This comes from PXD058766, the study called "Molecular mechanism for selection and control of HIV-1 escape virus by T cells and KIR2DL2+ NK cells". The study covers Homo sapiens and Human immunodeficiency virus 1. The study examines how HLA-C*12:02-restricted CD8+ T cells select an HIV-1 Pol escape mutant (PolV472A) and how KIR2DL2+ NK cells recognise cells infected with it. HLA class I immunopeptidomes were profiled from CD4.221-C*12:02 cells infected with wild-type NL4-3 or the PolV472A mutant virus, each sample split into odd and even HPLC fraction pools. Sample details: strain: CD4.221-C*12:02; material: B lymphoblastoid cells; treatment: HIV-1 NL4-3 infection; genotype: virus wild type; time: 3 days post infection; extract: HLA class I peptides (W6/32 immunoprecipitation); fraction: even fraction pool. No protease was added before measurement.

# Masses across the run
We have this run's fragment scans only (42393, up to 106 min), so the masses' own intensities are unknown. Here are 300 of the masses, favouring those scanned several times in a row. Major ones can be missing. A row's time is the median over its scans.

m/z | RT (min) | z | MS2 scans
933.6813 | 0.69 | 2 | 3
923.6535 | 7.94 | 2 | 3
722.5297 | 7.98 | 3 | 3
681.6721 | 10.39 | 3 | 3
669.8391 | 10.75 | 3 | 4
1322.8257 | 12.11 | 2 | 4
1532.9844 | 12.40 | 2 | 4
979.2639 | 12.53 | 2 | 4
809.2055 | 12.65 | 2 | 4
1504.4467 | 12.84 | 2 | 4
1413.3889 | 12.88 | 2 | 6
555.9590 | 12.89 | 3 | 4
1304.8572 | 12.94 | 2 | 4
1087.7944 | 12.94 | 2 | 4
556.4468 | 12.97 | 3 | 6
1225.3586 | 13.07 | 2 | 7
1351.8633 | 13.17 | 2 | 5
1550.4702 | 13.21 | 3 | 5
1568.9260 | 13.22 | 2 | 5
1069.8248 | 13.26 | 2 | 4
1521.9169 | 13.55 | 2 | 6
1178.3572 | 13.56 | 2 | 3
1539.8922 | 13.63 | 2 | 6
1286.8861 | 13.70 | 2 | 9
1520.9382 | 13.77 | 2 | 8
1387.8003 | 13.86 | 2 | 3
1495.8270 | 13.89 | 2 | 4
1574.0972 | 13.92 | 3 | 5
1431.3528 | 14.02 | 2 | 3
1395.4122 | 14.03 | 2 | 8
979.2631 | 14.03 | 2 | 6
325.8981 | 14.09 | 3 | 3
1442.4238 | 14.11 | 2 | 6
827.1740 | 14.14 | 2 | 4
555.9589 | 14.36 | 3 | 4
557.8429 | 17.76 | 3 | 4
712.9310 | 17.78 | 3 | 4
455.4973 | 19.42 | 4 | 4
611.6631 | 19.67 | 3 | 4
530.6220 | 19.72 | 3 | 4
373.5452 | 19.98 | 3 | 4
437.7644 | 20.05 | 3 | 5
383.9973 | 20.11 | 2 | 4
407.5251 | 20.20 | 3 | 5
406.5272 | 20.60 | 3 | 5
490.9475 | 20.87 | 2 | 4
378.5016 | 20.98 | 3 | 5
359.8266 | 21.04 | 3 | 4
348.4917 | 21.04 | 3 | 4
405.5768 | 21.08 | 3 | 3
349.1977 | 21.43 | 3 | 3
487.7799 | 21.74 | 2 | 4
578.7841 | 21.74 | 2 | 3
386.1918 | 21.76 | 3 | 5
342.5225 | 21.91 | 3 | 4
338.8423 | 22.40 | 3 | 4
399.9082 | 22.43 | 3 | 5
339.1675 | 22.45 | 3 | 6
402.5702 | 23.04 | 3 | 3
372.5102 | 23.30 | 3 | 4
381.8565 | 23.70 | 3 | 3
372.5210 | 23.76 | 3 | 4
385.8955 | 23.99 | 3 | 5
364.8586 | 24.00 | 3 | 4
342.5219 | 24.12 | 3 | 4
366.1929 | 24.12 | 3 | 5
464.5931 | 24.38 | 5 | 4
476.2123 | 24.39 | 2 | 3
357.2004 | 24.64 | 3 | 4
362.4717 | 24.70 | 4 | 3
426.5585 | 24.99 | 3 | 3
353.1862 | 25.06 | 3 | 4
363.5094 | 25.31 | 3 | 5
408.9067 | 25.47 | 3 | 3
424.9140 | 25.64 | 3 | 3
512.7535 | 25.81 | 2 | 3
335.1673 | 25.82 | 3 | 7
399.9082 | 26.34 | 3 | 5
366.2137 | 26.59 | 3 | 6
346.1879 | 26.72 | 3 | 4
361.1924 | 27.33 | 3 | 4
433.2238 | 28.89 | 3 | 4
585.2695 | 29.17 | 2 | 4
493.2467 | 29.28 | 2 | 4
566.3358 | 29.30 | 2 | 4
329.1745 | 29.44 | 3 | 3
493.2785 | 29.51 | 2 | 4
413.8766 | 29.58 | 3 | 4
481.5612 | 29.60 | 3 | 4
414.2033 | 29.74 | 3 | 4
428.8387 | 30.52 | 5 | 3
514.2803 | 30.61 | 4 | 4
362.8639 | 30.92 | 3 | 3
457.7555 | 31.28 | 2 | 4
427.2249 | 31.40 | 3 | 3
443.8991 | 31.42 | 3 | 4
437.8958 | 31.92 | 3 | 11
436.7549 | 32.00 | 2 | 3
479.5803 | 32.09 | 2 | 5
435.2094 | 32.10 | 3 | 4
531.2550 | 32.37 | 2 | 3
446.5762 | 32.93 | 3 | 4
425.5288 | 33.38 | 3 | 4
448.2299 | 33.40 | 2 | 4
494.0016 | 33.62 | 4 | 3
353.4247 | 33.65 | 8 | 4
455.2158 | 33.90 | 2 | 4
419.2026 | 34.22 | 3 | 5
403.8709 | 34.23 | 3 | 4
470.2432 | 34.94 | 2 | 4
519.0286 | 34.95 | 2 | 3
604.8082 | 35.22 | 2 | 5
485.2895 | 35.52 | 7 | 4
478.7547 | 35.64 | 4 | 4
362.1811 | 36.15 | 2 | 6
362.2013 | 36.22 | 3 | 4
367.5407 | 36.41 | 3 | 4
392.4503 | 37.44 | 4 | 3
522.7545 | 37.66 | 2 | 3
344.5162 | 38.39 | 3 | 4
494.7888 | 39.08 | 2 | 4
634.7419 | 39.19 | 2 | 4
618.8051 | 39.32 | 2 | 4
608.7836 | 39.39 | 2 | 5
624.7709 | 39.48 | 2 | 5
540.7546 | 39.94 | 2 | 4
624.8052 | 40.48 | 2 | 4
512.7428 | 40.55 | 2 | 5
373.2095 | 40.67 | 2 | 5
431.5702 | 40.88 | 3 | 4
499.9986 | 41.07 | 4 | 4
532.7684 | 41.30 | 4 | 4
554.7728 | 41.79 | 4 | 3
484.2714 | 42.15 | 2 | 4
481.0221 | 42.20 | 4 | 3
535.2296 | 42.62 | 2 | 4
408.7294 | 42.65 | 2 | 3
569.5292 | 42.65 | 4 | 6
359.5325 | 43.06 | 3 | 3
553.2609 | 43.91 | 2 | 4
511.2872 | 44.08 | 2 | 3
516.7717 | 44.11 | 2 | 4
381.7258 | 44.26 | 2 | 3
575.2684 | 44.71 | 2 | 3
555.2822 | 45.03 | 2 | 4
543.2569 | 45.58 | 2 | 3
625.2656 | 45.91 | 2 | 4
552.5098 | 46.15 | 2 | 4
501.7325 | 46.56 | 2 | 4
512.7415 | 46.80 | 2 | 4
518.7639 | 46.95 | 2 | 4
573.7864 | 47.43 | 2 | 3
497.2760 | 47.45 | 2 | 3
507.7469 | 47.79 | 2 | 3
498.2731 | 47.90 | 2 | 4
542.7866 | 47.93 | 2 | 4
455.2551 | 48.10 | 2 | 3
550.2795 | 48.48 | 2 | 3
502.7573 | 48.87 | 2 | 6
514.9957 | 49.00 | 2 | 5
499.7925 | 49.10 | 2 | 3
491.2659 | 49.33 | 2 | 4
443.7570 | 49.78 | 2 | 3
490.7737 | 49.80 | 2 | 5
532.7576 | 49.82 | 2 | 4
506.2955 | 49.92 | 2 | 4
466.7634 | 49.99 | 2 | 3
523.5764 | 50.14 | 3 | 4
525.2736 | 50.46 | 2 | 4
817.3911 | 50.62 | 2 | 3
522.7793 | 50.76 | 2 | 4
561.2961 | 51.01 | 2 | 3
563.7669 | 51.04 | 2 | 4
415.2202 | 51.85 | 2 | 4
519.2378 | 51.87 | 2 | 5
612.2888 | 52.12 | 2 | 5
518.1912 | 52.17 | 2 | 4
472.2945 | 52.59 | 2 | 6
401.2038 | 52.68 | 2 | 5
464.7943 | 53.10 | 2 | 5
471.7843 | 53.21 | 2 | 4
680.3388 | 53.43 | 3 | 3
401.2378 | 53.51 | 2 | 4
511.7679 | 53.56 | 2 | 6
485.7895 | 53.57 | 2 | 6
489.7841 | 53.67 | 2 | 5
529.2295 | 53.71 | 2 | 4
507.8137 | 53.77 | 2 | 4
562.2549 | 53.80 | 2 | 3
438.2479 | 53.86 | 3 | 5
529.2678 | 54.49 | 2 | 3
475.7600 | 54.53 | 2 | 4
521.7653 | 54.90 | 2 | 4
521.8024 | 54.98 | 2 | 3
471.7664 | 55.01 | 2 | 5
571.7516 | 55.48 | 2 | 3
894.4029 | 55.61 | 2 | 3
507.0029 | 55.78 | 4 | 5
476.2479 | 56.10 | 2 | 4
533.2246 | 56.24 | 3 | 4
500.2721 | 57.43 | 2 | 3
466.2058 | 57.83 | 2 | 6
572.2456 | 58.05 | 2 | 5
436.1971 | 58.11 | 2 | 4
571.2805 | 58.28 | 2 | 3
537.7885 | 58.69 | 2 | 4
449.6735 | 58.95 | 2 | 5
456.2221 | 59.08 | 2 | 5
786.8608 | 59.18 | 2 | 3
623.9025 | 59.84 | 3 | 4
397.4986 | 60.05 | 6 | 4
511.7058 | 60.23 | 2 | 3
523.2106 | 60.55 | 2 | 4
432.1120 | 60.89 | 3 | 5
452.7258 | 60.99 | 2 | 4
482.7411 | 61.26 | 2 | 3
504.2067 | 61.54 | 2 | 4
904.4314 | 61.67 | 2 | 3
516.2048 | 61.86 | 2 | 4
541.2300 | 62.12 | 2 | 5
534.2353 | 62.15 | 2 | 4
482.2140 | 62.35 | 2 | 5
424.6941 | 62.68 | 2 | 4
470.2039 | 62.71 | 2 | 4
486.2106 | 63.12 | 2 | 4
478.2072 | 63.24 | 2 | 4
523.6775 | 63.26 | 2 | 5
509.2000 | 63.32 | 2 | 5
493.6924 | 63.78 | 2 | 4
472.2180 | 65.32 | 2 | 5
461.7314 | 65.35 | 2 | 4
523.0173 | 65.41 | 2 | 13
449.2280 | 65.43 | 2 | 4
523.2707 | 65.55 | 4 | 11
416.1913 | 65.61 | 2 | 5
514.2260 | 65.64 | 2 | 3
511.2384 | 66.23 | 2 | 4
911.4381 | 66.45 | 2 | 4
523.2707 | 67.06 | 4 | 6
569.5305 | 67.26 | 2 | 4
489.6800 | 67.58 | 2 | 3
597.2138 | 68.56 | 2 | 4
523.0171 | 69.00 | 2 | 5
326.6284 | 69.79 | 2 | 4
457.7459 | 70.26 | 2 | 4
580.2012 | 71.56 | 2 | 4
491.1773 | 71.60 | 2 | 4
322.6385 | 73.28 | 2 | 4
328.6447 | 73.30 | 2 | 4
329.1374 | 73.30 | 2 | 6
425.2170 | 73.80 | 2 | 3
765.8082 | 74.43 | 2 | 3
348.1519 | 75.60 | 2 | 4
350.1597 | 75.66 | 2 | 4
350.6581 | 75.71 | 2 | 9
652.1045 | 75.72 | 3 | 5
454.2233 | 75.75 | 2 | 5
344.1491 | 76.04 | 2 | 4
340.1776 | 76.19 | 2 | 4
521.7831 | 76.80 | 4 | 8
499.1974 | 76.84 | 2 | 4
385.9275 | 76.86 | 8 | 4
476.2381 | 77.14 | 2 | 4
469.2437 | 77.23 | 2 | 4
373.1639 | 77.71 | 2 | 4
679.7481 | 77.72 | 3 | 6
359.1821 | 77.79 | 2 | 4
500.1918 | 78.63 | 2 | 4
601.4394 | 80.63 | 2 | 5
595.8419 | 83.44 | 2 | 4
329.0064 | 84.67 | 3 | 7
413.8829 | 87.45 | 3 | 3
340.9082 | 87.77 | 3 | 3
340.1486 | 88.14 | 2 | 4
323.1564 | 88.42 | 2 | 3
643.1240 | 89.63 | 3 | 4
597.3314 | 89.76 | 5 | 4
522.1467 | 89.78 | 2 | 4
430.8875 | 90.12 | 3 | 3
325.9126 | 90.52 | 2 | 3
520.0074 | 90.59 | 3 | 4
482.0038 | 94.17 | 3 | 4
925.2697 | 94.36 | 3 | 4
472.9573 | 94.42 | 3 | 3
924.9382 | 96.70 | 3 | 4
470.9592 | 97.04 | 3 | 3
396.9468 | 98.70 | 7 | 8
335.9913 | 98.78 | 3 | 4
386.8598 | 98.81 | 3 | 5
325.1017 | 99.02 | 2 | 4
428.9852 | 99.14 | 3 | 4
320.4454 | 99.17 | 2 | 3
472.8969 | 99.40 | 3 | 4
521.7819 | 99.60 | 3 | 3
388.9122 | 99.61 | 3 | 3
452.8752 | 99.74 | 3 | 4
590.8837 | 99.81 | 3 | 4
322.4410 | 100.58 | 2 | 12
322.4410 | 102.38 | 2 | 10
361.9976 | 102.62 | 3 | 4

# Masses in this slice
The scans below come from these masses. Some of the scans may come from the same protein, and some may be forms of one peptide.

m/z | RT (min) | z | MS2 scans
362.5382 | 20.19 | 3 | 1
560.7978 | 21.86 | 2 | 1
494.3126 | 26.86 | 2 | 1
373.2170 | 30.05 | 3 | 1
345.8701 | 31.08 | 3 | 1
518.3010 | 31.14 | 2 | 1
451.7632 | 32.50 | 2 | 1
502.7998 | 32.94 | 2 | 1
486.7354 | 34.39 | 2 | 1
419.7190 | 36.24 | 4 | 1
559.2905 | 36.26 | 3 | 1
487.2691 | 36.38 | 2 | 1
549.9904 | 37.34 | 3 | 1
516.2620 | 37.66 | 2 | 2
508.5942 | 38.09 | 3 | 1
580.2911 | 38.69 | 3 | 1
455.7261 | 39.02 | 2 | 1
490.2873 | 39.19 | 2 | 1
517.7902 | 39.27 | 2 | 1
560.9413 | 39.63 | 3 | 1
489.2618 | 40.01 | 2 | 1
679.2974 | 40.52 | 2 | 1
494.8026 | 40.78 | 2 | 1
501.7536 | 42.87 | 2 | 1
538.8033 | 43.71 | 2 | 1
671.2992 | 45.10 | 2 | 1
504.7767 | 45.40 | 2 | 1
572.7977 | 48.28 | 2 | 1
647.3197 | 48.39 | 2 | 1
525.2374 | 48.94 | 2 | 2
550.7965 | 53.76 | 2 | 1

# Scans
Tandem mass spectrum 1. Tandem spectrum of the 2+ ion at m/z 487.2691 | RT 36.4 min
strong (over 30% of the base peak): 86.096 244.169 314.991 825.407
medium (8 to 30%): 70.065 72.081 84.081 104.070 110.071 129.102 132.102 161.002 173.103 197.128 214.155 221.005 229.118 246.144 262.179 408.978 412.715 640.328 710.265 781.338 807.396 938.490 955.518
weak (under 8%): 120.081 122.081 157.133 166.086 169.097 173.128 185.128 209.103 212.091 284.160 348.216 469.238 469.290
Putative peptide: QIKETGANL, 0.85; else other, 0.15
Annotated peaks: 84.081 imm. K-NH3, 86.096 imm. L/I, 132.102 y1, 214.155 a2, 229.118 y2-NH3, 246.144 y2, 412.715 b8-H2O++, 640.328 b6-NH3, 825.407 b8-NH3

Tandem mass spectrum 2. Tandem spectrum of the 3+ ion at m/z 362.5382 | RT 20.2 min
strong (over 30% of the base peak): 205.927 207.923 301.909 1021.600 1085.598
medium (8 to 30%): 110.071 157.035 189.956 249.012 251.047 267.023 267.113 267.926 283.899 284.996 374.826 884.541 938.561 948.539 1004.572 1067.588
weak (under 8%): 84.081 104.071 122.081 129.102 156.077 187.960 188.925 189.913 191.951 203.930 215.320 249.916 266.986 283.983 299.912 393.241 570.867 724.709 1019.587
Putative peptide: no confident match

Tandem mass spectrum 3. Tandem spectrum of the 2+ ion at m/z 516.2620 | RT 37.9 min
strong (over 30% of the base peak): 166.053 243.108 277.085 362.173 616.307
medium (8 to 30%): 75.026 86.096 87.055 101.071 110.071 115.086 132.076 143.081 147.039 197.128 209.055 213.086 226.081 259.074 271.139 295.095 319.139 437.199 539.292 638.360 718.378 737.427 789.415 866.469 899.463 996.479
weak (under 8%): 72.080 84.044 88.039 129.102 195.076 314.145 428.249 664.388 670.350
Putative peptide: NQADKIPVM[Oxidation], 0.99
Annotated peaks: 72.080 imm. V, 84.044 imm. Q-NH3, 86.096 imm. L/I, 87.055 a1, 88.039 imm. D, 101.071 imm. Q, 166.053 y1, 197.128 internal-PV, 226.081 b2-NH3, 243.108 b2, 314.145 b3, 362.173 y3, 428.249 internal-ADKI, 670.350 b6, 718.378 y6, 789.415 y7, 866.469 b8, 899.463 y8-H2O

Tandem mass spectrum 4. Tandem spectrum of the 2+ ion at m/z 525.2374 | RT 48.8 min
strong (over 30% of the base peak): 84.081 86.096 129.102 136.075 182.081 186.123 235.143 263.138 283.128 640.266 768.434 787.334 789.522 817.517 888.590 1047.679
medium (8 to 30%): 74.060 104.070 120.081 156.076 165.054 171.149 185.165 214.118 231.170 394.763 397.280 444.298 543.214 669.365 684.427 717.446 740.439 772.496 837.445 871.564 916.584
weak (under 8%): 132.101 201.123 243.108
Putative peptide: YVFPGDGASH, 0.95
Annotated peaks: 120.081 imm. F, 136.075 imm. Y, 156.076 y1, 235.143 a2, 243.108 y2, 263.138 b2, 543.214 y6, 640.266 y7, 787.334 y8

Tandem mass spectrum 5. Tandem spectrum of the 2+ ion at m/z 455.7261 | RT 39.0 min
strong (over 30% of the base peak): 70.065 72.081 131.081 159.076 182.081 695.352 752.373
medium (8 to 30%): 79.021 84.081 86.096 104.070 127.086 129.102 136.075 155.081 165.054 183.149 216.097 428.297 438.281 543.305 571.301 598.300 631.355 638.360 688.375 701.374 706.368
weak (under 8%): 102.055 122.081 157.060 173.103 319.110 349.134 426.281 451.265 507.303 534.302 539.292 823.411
Putative peptide: SAGPM[Oxidation]RLY, 0.99
Annotated peaks: 70.065 imm. P, 86.096 imm. L/I, 127.086 internal-GP-CO, 131.081 a2, 136.075 imm. Y, 155.081 internal-GP, 159.076 b2, 182.081 y1, 216.097 b3, 451.265 y3, 534.302 y4-CH4SO, 598.300 y4, 631.355 y5-CH4SO, 688.375 y6-CH4SO, 695.352 y5, 752.373 y6, 823.411 y7

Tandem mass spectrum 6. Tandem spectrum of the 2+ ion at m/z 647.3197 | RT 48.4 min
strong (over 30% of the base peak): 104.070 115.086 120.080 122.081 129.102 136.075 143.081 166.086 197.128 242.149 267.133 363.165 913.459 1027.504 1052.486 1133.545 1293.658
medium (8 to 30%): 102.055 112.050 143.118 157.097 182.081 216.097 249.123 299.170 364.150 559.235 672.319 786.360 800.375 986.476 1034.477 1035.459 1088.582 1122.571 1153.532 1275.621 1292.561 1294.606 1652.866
Putative peptide: AAVGEEKDINTF, 0.99
Annotated peaks: 102.055 imm. E, 115.086 a2, 120.080 imm. F, 129.102 internal-VG-CO, 143.081 b2, 157.097 internal-VG, 166.086 y1, 216.097 internal-NT, 242.149 b3, 249.123 y2-H2O, 267.133 y2, 299.170 b4, 363.165 y3-H2O, 364.150 y3-NH3, 800.375 b8, 913.459 b9, 1027.504 b10, 1034.477 y9-H2O, 1035.459 y9-NH3, 1052.486 y9, 1133.545 y10-H2O

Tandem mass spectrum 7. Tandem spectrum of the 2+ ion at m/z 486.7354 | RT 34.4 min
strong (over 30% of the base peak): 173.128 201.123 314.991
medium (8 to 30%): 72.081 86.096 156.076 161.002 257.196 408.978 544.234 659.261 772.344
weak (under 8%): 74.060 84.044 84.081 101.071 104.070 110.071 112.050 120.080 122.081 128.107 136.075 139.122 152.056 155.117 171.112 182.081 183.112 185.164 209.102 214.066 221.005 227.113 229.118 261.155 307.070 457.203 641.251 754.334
Putative peptide: TVIDSTEAH, 0.99
Annotated peaks: 72.081 imm. V, 74.060 a1, 84.044 imm. E-H2O, 86.096 imm. L/I, 110.071 imm. H, 156.076 y1, 173.128 a2, 183.112 b2-H2O, 201.123 b2, 209.102 y2-H2O, 227.113 y2, 229.118 internal-ID, 457.203 y4, 544.234 y5, 641.251 y6-H2O, 659.261 y6, 754.334 y7-H2O, 772.344 y7

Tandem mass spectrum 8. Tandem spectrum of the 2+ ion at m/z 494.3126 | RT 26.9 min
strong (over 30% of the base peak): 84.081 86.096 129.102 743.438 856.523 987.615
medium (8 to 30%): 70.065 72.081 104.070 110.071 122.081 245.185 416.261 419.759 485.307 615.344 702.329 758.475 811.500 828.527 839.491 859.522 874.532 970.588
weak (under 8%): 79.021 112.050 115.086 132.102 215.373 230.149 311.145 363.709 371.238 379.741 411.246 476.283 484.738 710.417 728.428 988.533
Putative peptide: KTKEAGKIL, 0.99
Annotated peaks: 84.081 imm. K-NH3, 86.096 imm. L/I, 132.102 y1, 230.149 b2, 245.185 y2, 363.709 b7-NH3++, 379.741 y7++, 419.759 b8-H2O++, 485.307 precursor-H2O++, 615.344 b6, 743.438 b7, 758.475 y7, 828.527 a8, 839.491 b8-NH3, 856.523 b8, 859.522 y8, 987.615 precursor

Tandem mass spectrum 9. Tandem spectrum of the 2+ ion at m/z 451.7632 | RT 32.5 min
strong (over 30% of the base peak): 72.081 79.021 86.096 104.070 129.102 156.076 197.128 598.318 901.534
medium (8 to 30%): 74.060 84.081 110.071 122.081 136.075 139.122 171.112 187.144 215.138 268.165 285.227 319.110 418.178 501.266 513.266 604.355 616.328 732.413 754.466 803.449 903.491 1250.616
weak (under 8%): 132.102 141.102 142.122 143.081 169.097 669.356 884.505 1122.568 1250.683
Putative peptide: VAGAHVVIH, 0.98
Annotated peaks: 72.081 imm. V, 86.096 imm. L/I, 110.071 imm. H, 156.076 y1, 171.112 b2, 604.355 y5, 732.413 y7, 803.449 y8

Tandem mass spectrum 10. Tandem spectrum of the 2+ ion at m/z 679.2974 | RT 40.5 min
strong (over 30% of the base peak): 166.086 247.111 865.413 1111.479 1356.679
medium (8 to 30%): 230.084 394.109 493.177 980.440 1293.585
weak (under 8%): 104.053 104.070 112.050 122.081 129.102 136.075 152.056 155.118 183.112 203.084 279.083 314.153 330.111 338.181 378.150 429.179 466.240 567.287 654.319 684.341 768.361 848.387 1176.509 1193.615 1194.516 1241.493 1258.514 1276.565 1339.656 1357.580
Putative peptide: VM[Oxidation]MDPNSTQRY, 0.99
Annotated peaks: 104.053 imm. M, 136.075 imm. Y, 183.112 b2-CH4SO, 247.111 b2, 279.083 internal-M[Oxidation]M, 314.153 b3-CH4SO, 338.181 y2, 378.150 b3, 394.109 internal-M[Oxidation]MD, 429.179 b4-CH4SO, 466.240 y3, 493.177 b4, 567.287 y4, 654.319 y5, 684.341 internal-PNSTQR, 768.361 y6, 848.387 y7-NH3, 865.413 y7, 980.440 y8, 1111.479 y9, 1176.509 b10, 1194.516 y10-CH4SO, 1241.493 y10-NH3, 1258.514 y10, 1357.580 precursor

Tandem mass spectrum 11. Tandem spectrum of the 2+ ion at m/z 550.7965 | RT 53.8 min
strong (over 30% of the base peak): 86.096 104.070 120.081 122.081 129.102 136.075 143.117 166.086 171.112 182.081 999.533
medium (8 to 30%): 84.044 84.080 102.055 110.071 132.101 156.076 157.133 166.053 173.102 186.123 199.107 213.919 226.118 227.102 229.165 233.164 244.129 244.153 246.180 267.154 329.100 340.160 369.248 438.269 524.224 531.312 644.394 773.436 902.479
Putative peptide: TPEELGLDKV, 0.99
Annotated peaks: 84.044 imm. E-H2O, 84.080 imm. K-NH3, 86.096 imm. L/I, 102.055 imm. E, 171.112 a2, 199.107 b2, 246.180 y2, 531.312 y5, 644.394 y6, 773.436 y7, 902.479 y8, 999.533 y9

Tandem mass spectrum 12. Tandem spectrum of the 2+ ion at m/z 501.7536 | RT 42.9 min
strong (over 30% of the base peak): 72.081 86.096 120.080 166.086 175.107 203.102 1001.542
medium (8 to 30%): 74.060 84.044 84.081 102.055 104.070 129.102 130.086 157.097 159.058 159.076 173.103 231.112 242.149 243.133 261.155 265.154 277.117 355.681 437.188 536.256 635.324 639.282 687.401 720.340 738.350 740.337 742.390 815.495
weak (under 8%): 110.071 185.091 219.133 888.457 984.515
Putative peptide: TTNANHVVF, 0.99
Annotated peaks: 72.081 imm. V, 74.060 a1, 110.071 imm. H, 120.080 imm. F, 166.086 y1, 175.107 a2, 185.091 b2-H2O, 203.102 b2, 265.154 y2, 437.188 internal-NANH, 639.282 b6, 720.340 b7-H2O, 738.350 b7

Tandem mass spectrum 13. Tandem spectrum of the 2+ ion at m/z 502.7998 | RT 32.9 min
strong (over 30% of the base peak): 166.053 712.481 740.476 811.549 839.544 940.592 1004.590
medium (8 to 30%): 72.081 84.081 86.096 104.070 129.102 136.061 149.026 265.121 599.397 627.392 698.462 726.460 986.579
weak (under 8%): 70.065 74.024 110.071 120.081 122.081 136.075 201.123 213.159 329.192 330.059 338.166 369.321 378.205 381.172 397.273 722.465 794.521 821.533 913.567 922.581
Putative peptide: ATRKGILVM[Oxidation], 0.99
Annotated peaks: 72.081 imm. V, 84.081 imm. K-NH3, 86.096 imm. L/I, 166.053 y1, 201.123 y2-CH4SO, 265.121 y2, 329.192 b3, 378.205 y3, 599.397 a6, 627.392 b6, 712.481 a7, 722.465 b7-H2O, 740.476 b7, 811.549 a8, 821.533 b8-H2O, 839.544 b8, 1004.590 precursor

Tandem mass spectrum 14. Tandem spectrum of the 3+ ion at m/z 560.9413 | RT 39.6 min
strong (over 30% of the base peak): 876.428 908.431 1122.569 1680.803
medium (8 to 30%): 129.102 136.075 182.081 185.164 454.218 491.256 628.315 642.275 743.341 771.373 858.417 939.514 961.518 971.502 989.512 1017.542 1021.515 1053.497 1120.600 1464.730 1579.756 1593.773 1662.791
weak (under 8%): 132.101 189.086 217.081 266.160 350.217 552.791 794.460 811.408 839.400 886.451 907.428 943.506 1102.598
Putative peptide: SEGVRYFVDHNTRT, 0.90
Annotated peaks: 136.075 imm. Y, 189.086 a2, 217.081 b2, 491.256 y4, 628.315 y5, 743.341 y6, 811.408 a7, 839.400 b7, 1053.497 b9, 1464.730 y12, 1593.773 y13, 1680.803 precursor

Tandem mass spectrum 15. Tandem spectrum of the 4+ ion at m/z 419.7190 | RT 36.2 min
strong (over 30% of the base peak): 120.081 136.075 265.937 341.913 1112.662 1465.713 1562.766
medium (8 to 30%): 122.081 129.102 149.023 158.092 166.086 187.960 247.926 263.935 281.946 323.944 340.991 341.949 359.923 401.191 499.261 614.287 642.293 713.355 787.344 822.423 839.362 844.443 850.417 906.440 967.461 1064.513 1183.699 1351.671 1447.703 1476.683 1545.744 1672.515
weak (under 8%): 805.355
Putative peptide: LPNGRVYYVDHNTK, 0.90
Annotated peaks: 129.102 y1-H2O, 136.075 imm. Y, 499.261 y4, 614.287 y5, 713.355 y6, 1351.671 y11, 1447.703 y12-H2O, 1465.713 y12, 1545.744 y13-NH3, 1562.766 y13

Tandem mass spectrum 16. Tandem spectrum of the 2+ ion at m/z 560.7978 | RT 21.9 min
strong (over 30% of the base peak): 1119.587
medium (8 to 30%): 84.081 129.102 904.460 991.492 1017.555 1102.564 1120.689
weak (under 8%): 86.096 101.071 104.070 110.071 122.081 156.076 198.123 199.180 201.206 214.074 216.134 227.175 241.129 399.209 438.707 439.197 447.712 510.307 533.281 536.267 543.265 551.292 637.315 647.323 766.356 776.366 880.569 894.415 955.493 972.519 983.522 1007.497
Putative peptide: LLQETHRSH, 0.99
Annotated peaks: 86.096 imm. L/I, 101.071 imm. Q, 110.071 imm. H, 156.076 y1, 199.180 a2, 227.175 b2, 399.209 y3, 438.707 y7-H2O++, 439.197 y7-NH3++, 447.712 y7++, 536.267 y4, 637.315 y5, 766.356 y6, 894.415 y7, 1007.497 y8

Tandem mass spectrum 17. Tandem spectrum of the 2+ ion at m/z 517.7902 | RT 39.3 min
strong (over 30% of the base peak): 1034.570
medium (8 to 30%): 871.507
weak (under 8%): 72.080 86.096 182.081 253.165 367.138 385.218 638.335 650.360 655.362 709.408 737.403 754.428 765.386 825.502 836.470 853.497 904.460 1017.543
Putative peptide: IRDNRVVY, 0.99
Annotated peaks: 72.080 imm. V, 86.096 imm. L/I, 182.081 y1, 253.165 b2-NH3, 385.218 b3, 638.335 b5-NH3, 650.360 y5, 655.362 b5, 737.403 b6-NH3, 754.428 b6, 765.386 y6, 825.502 a7, 836.470 b7-NH3, 853.497 b7, 904.460 y7-NH3, 1034.570 precursor

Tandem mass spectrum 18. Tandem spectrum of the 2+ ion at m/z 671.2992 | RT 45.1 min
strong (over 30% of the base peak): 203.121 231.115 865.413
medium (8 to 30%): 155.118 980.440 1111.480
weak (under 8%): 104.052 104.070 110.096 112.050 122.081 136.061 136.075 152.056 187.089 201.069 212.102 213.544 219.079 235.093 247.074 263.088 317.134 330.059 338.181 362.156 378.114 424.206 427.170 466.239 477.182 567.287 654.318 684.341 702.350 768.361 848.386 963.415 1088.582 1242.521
Compared with scan 10, this peptide measures about 16.00 Da lighter. The peaks in common include scan 10's y2, y3, y4, y5, y6, y7, y8 and y9. Shifted by that mass: that scan's b2 to 231.115, b3 to 362.156, b4 to 477.182, y10 to 1242.521.
Putative peptide: VMMDPNSTQRY, 0.99
Annotated peaks: 104.052 imm. M, 136.075 imm. Y, 203.121 a2, 212.102 internal-PN, 219.079 internal-MD-CO, 231.115 b2, 235.093 internal-MM-CO, 247.074 internal-MD, 263.088 internal-MM, 338.181 y2, 362.156 b3, 378.114 internal-MMD, 424.206 y7-H2O++, 466.239 y3, 477.182 b4, 567.287 y4, 654.318 y5, 684.341 internal-PNSTQR, 768.361 y6, 848.386 y7-NH3, 865.413 y7, 963.415 y8-NH3, 980.440 y8, 1111.480 y9, 1242.521 y10

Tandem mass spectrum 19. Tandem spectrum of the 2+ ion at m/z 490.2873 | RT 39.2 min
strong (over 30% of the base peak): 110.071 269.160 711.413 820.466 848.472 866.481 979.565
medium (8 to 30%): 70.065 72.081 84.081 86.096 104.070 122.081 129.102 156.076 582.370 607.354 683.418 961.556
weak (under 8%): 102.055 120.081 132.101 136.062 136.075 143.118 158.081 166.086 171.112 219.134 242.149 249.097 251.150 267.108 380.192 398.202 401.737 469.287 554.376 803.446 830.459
Putative peptide: AARVAIEHL, 0.99
Annotated peaks: 72.081 imm. V, 86.096 imm. L/I, 102.055 imm. E, 110.071 imm. H, 132.101 y1, 143.118 internal-VA-CO, 171.112 internal-VA, 249.097 internal-EH-H2O, 251.150 y2-H2O, 267.108 internal-EH, 269.160 y2, 380.192 y3-H2O, 398.202 y3, 469.287 b5, 554.376 a6, 582.370 b6, 683.418 a7, 711.413 b7, 820.466 y7-NH3, 830.459 b8-H2O, 848.472 b8, 979.565 precursor

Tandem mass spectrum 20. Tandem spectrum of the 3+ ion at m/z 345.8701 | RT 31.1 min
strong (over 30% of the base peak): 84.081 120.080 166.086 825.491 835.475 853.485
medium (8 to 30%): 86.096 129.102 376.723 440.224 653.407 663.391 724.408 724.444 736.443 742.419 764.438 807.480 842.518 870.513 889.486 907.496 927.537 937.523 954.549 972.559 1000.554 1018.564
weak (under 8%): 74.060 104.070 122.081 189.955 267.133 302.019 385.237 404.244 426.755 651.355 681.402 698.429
Putative peptide: KGRDKLATF, 0.99
Annotated peaks: 74.060 imm. T, 84.081 imm. K-NH3, 86.096 imm. L/I, 120.080 imm. F, 166.086 y1, 267.133 y2, 376.723 b7-NH3++, 385.237 b7++, 426.755 b8-H2O++, 440.224 b4-NH3, 681.402 b6-NH3, 698.429 b6, 842.518 a8, 853.485 b8-NH3, 870.513 b8, 889.486 y8-H2O, 907.496 y8

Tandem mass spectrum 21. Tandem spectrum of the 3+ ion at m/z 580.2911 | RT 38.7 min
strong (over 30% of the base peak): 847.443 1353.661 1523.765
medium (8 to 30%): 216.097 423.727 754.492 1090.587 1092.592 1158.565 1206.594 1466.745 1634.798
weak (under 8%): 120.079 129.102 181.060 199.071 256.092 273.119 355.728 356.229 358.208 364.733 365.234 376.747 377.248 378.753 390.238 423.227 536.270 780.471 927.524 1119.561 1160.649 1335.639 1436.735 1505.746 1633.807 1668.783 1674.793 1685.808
Putative peptide: SQGIFSSRTFHRAASS, 0.90
Annotated peaks: 120.079 imm. F, 199.071 b2-NH3, 216.097 b2, 256.092 b3-NH3, 273.119 b3, 1119.561 y10, 1206.594 y11, 1335.639 y12-H2O, 1353.661 y12, 1466.745 y13, 1505.746 y14-H2O, 1523.765 y14, 1633.807 b15, 1634.798 y15-NH3

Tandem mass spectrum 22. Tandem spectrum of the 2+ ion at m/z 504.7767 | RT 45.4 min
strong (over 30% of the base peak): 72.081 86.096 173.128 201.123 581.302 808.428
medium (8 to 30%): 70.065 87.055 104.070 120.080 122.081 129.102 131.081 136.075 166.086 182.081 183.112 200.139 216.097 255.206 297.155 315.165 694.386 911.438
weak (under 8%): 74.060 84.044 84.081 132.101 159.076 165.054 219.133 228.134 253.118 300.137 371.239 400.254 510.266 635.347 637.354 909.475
Putative peptide: VTNIARTSF, 0.99
Annotated peaks: 72.081 imm. V, 74.060 imm. T, 86.096 imm. L/I, 87.055 imm. N, 120.080 imm. F, 166.086 y1, 173.128 a2, 183.112 b2-H2O, 200.139 internal-NI-CO, 201.123 b2, 216.097 internal-TN, 228.134 internal-NI, 253.118 y2, 297.155 b3-H2O, 315.165 b3, 510.266 y4, 581.302 y5, 694.386 y6, 808.428 y7, 909.475 y8

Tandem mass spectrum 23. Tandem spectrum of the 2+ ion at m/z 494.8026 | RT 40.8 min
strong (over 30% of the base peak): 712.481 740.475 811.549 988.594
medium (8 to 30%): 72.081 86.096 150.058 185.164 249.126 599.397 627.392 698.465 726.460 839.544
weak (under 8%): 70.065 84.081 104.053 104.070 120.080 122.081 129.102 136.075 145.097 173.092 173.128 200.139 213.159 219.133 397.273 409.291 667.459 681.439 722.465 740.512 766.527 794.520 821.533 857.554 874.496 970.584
Compared with scan 13, the neutral mass is about 15.99 Da lighter. The peaks in common include scan 13's b6, b7 and b8. Shifted by that mass: scan 13's y1 to 150.058, y2 to 249.126.
Putative peptide: ATRKGILVM, 0.98
Annotated peaks: 72.081 imm. V, 84.081 imm. K-NH3, 86.096 imm. L/I, 104.053 imm. M, 145.097 a2, 150.058 y1, 173.092 b2, 249.126 y2, 599.397 a6, 627.392 b6, 712.481 a7, 722.465 b7-H2O, 740.475 b7, 811.549 a8, 821.533 b8-H2O, 839.544 b8, 988.594 precursor

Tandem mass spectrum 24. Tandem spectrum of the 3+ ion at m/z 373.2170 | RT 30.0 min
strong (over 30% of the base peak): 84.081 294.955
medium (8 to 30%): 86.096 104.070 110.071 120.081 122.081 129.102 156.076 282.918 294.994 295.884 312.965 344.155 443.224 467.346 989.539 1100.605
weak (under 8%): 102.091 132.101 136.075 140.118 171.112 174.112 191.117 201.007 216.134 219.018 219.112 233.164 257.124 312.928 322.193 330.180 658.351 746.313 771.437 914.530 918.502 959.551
Putative peptide: KAFISKVSTH, 0.99
Annotated peaks: 84.081 imm. K-NH3, 86.096 imm. L/I, 110.071 imm. H, 120.081 imm. F, 156.076 y1, 257.124 y2, 330.180 b3-NH3, 344.155 y3, 443.224 y4, 658.351 y6, 771.437 y7, 918.502 y8, 989.539 y9

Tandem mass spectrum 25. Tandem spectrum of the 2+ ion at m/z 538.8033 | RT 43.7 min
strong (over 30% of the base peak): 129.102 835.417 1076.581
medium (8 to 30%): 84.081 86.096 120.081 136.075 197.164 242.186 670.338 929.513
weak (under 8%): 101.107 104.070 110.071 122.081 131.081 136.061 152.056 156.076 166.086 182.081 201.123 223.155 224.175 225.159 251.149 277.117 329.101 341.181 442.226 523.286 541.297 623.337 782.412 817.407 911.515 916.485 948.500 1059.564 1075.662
Putative peptide: KLPDKTVEF, 0.90
Annotated peaks: 84.081 imm. K-NH3, 86.096 imm. L/I, 101.107 a1, 120.081 imm. F, 166.086 y1, 224.175 b2-H2O, 225.159 b2-NH3, 242.186 b2, 277.117 y2-H2O, 341.181 internal-PDK, 442.226 internal-PDKT, 541.297 internal-PDKTV, 623.337 y5, 670.338 internal-PDKTVE, 817.407 y7-H2O, 835.417 y7, 911.515 b8, 948.500 y8

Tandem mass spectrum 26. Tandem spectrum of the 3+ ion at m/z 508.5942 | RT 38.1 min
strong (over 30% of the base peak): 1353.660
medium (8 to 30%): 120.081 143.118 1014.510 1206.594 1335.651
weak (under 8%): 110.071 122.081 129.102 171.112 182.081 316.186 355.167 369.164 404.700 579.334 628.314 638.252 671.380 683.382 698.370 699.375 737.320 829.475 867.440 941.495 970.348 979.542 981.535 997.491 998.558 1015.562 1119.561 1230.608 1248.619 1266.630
Relative to scan 21, this peptide measures about 215.09 Da lighter. Shared peaks include scan 21's y10, y11 and y12.
Putative peptide: GIFSSRTFHRAASS, 0.90
Annotated peaks: 110.071 imm. H, 120.081 imm. F, 143.118 a2, 171.112 b2, 628.314 y6, 1014.510 y9-H2O, 1119.561 y10, 1206.594 y11, 1335.651 y12-H2O, 1353.660 y12

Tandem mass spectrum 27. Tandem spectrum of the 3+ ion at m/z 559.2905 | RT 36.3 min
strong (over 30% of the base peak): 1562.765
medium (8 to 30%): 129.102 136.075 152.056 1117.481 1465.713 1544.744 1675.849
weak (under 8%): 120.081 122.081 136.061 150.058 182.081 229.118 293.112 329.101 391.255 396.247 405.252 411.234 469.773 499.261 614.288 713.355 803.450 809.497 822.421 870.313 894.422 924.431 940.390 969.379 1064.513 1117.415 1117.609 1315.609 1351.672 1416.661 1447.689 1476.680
The same neutral mass as scan 15, at another charge and at about the same time. Shared peaks include that scan's y4, y5, y6, y11, y12 and y13.
Putative peptide: LPNGRVYYVDHNTK, 0.90
Annotated peaks: 129.102 y1-H2O, 136.075 imm. Y, 499.261 y4, 614.288 y5, 713.355 y6, 1351.672 y11, 1465.713 y12, 1544.744 y13-H2O, 1562.765 y13, 1675.849 precursor

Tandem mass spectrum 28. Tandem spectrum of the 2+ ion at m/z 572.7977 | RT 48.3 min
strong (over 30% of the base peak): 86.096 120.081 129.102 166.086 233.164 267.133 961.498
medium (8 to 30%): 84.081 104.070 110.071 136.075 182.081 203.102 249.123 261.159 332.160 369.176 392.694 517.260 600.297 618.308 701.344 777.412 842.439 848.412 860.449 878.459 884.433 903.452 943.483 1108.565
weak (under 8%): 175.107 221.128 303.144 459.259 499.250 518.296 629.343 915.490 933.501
Putative peptide: FIKESTATTF, 0.99
Annotated peaks: 84.081 imm. K-NH3, 86.096 imm. L/I, 120.081 imm. F, 166.086 y1, 175.107 internal-TT-CO, 203.102 internal-TT, 233.164 a2, 249.123 y2-H2O, 261.159 b2, 267.133 y2, 518.296 b4, 777.412 b7, 860.449 b8-H2O, 878.459 b8, 884.433 y8, 961.498 b9-H2O

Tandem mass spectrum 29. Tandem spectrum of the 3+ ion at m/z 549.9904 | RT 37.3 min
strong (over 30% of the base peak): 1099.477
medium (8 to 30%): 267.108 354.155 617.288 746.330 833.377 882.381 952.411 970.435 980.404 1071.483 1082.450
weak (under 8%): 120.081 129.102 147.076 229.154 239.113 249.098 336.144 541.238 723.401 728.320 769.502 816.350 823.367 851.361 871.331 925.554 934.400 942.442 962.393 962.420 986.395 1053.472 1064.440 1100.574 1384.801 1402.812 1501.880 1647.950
Putative peptide: IRKTLNAGAYSKVVQ, 0.60; else other, 0.40
Annotated peaks: 147.076 y1, 723.401 y6, 925.554 b9, 1384.801 b13-H2O, 1402.812 b13, 1501.880 b14, 1647.950 precursor

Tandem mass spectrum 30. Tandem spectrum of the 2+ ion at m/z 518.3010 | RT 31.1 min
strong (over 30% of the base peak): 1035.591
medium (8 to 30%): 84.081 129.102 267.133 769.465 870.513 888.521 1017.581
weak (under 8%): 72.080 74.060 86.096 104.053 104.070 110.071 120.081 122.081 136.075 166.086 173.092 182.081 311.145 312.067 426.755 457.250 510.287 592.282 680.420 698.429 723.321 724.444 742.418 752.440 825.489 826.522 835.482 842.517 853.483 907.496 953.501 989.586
Same neutral mass as scan 20, at another charge and at about the same time. The peaks in common include scan 20's b6, b8, y1, y2 and y8.
Putative peptide: KGRDKLATF, 0.99
Annotated peaks: 74.060 imm. T, 84.081 imm. K-NH3, 86.096 imm. L/I, 120.081 imm. F, 166.086 y1, 267.133 y2, 426.755 b8-H2O++, 457.250 b4, 680.420 b6-H2O, 698.429 b6, 752.440 b7-NH3, 769.465 b7, 842.517 a8, 853.483 b8-NH3, 870.513 b8, 907.496 y8, 1035.591 precursor

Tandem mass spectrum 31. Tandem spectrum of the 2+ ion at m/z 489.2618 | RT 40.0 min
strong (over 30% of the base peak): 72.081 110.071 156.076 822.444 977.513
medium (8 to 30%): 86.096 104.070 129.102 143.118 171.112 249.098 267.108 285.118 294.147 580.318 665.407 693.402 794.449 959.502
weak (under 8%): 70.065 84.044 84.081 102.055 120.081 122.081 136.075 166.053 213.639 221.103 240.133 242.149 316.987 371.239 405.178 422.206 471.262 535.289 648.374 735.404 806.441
Putative peptide: [Gln->pyro-Glu]-QAARVAIEH, 0.90
Annotated peaks: 72.081 imm. V, 84.044 a1, 86.096 imm. L/I, 102.055 imm. E, 110.071 imm. H, 143.118 internal-VA-CO, 156.076 y1, 171.112 internal-VA, 267.108 y2-H2O, 285.118 y2, 580.318 b6, 665.407 a7, 693.402 b7, 794.449 a8, 822.444 b8, 977.513 precursor

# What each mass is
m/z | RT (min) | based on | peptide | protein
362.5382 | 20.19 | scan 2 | unknown | -
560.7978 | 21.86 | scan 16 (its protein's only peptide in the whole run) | LLQETHRSH | GCFC2 (rests on one peptide)
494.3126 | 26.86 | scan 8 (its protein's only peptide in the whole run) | KTKEAGKIL | GSS (rests on one peptide)
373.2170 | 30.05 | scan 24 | KAFISKVSTH | ECD
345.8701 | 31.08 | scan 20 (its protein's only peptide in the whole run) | KGRDKLATF | ADCY3 (rests on one peptide)
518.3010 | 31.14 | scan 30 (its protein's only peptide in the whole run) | KGRDKLATF | ADCY3 (rests on one peptide)
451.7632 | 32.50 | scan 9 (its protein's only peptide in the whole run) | VAGAHVVIH | HSD3B7 (rests on one peptide)
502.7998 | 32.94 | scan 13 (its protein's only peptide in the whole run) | ATRKGILVM[Oxidation] | PHGDH (rests on one peptide)
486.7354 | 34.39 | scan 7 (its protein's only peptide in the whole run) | TVIDSTEAH | GBF1 (rests on one peptide)
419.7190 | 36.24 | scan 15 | LPNGRVYYVDHNTK | WWP2
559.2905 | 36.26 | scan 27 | LPNGRVYYVDHNTK | WWP2
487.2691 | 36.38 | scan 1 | QIKETGANL | CCT5
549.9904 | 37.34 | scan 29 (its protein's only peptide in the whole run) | IRKTLNAGAYSKVVQ (uncertain) | PPT1, if the peptide is right (rests on one peptide)
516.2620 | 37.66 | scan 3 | NQADKIPVM[Oxidation] | DDHD1
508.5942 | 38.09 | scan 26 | GIFSSRTFHRAASS | SCAMP2
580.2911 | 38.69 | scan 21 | SQGIFSSRTFHRAASS | SCAMP2
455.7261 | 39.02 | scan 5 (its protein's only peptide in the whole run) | SAGPM[Oxidation]RLY | RBM39 (rests on one peptide)
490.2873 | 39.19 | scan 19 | AARVAIEHL | CCT5
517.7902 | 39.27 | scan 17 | IRDNRVVY | CCT5
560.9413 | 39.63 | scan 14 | SEGVRYFVDHNTRT | WWP2
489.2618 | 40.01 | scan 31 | [Gln->pyro-Glu]-QAARVAIEH | CCT5
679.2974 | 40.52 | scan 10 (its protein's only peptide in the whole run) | VM[Oxidation]MDPNSTQRY | XPO5 (rests on one peptide)
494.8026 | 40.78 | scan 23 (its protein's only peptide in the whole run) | ATRKGILVM | PHGDH (rests on one peptide)
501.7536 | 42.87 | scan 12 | TTNANHVVF | WDHD1
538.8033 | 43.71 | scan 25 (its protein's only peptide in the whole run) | KLPDKTVEF | AKAP8 (rests on one peptide)
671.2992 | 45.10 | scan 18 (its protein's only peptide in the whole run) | VMMDPNSTQRY | XPO5 (rests on one peptide)
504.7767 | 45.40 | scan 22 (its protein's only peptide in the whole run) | VTNIARTSF | AP2M1 (rests on one peptide)
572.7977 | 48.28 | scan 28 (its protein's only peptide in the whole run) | FIKESTATTF | YIPF4 (rests on one peptide)
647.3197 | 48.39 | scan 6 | AAVGEEKDINTF | MKI67
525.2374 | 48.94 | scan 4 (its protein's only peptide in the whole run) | YVFPGDGASH | POLR3H (rests on one peptide)
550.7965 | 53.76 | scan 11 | TPEELGLDKV | COX5A

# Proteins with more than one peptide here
- Scans 1, 17, 19 and 31: 4 peptides of T-complex protein 1 subunit epsilon (CCT5, P48643). These scans cover residues 139-148, 291-299 and 413-420 of its 541 residues.
- Scans 14, 15 and 27: 2 peptides of NEDD4-like E3 ubiquitin-protein ligase WWP2 (WWP2, O00308). These scans cover residues 311-324 and 456-469 of its 870 residues.
- Scans 21 and 26: 2 peptides of Secretory carrier-associated membrane protein 2 (SCAMP2, O15127). These scans cover residues 305-320 of its 329 residues.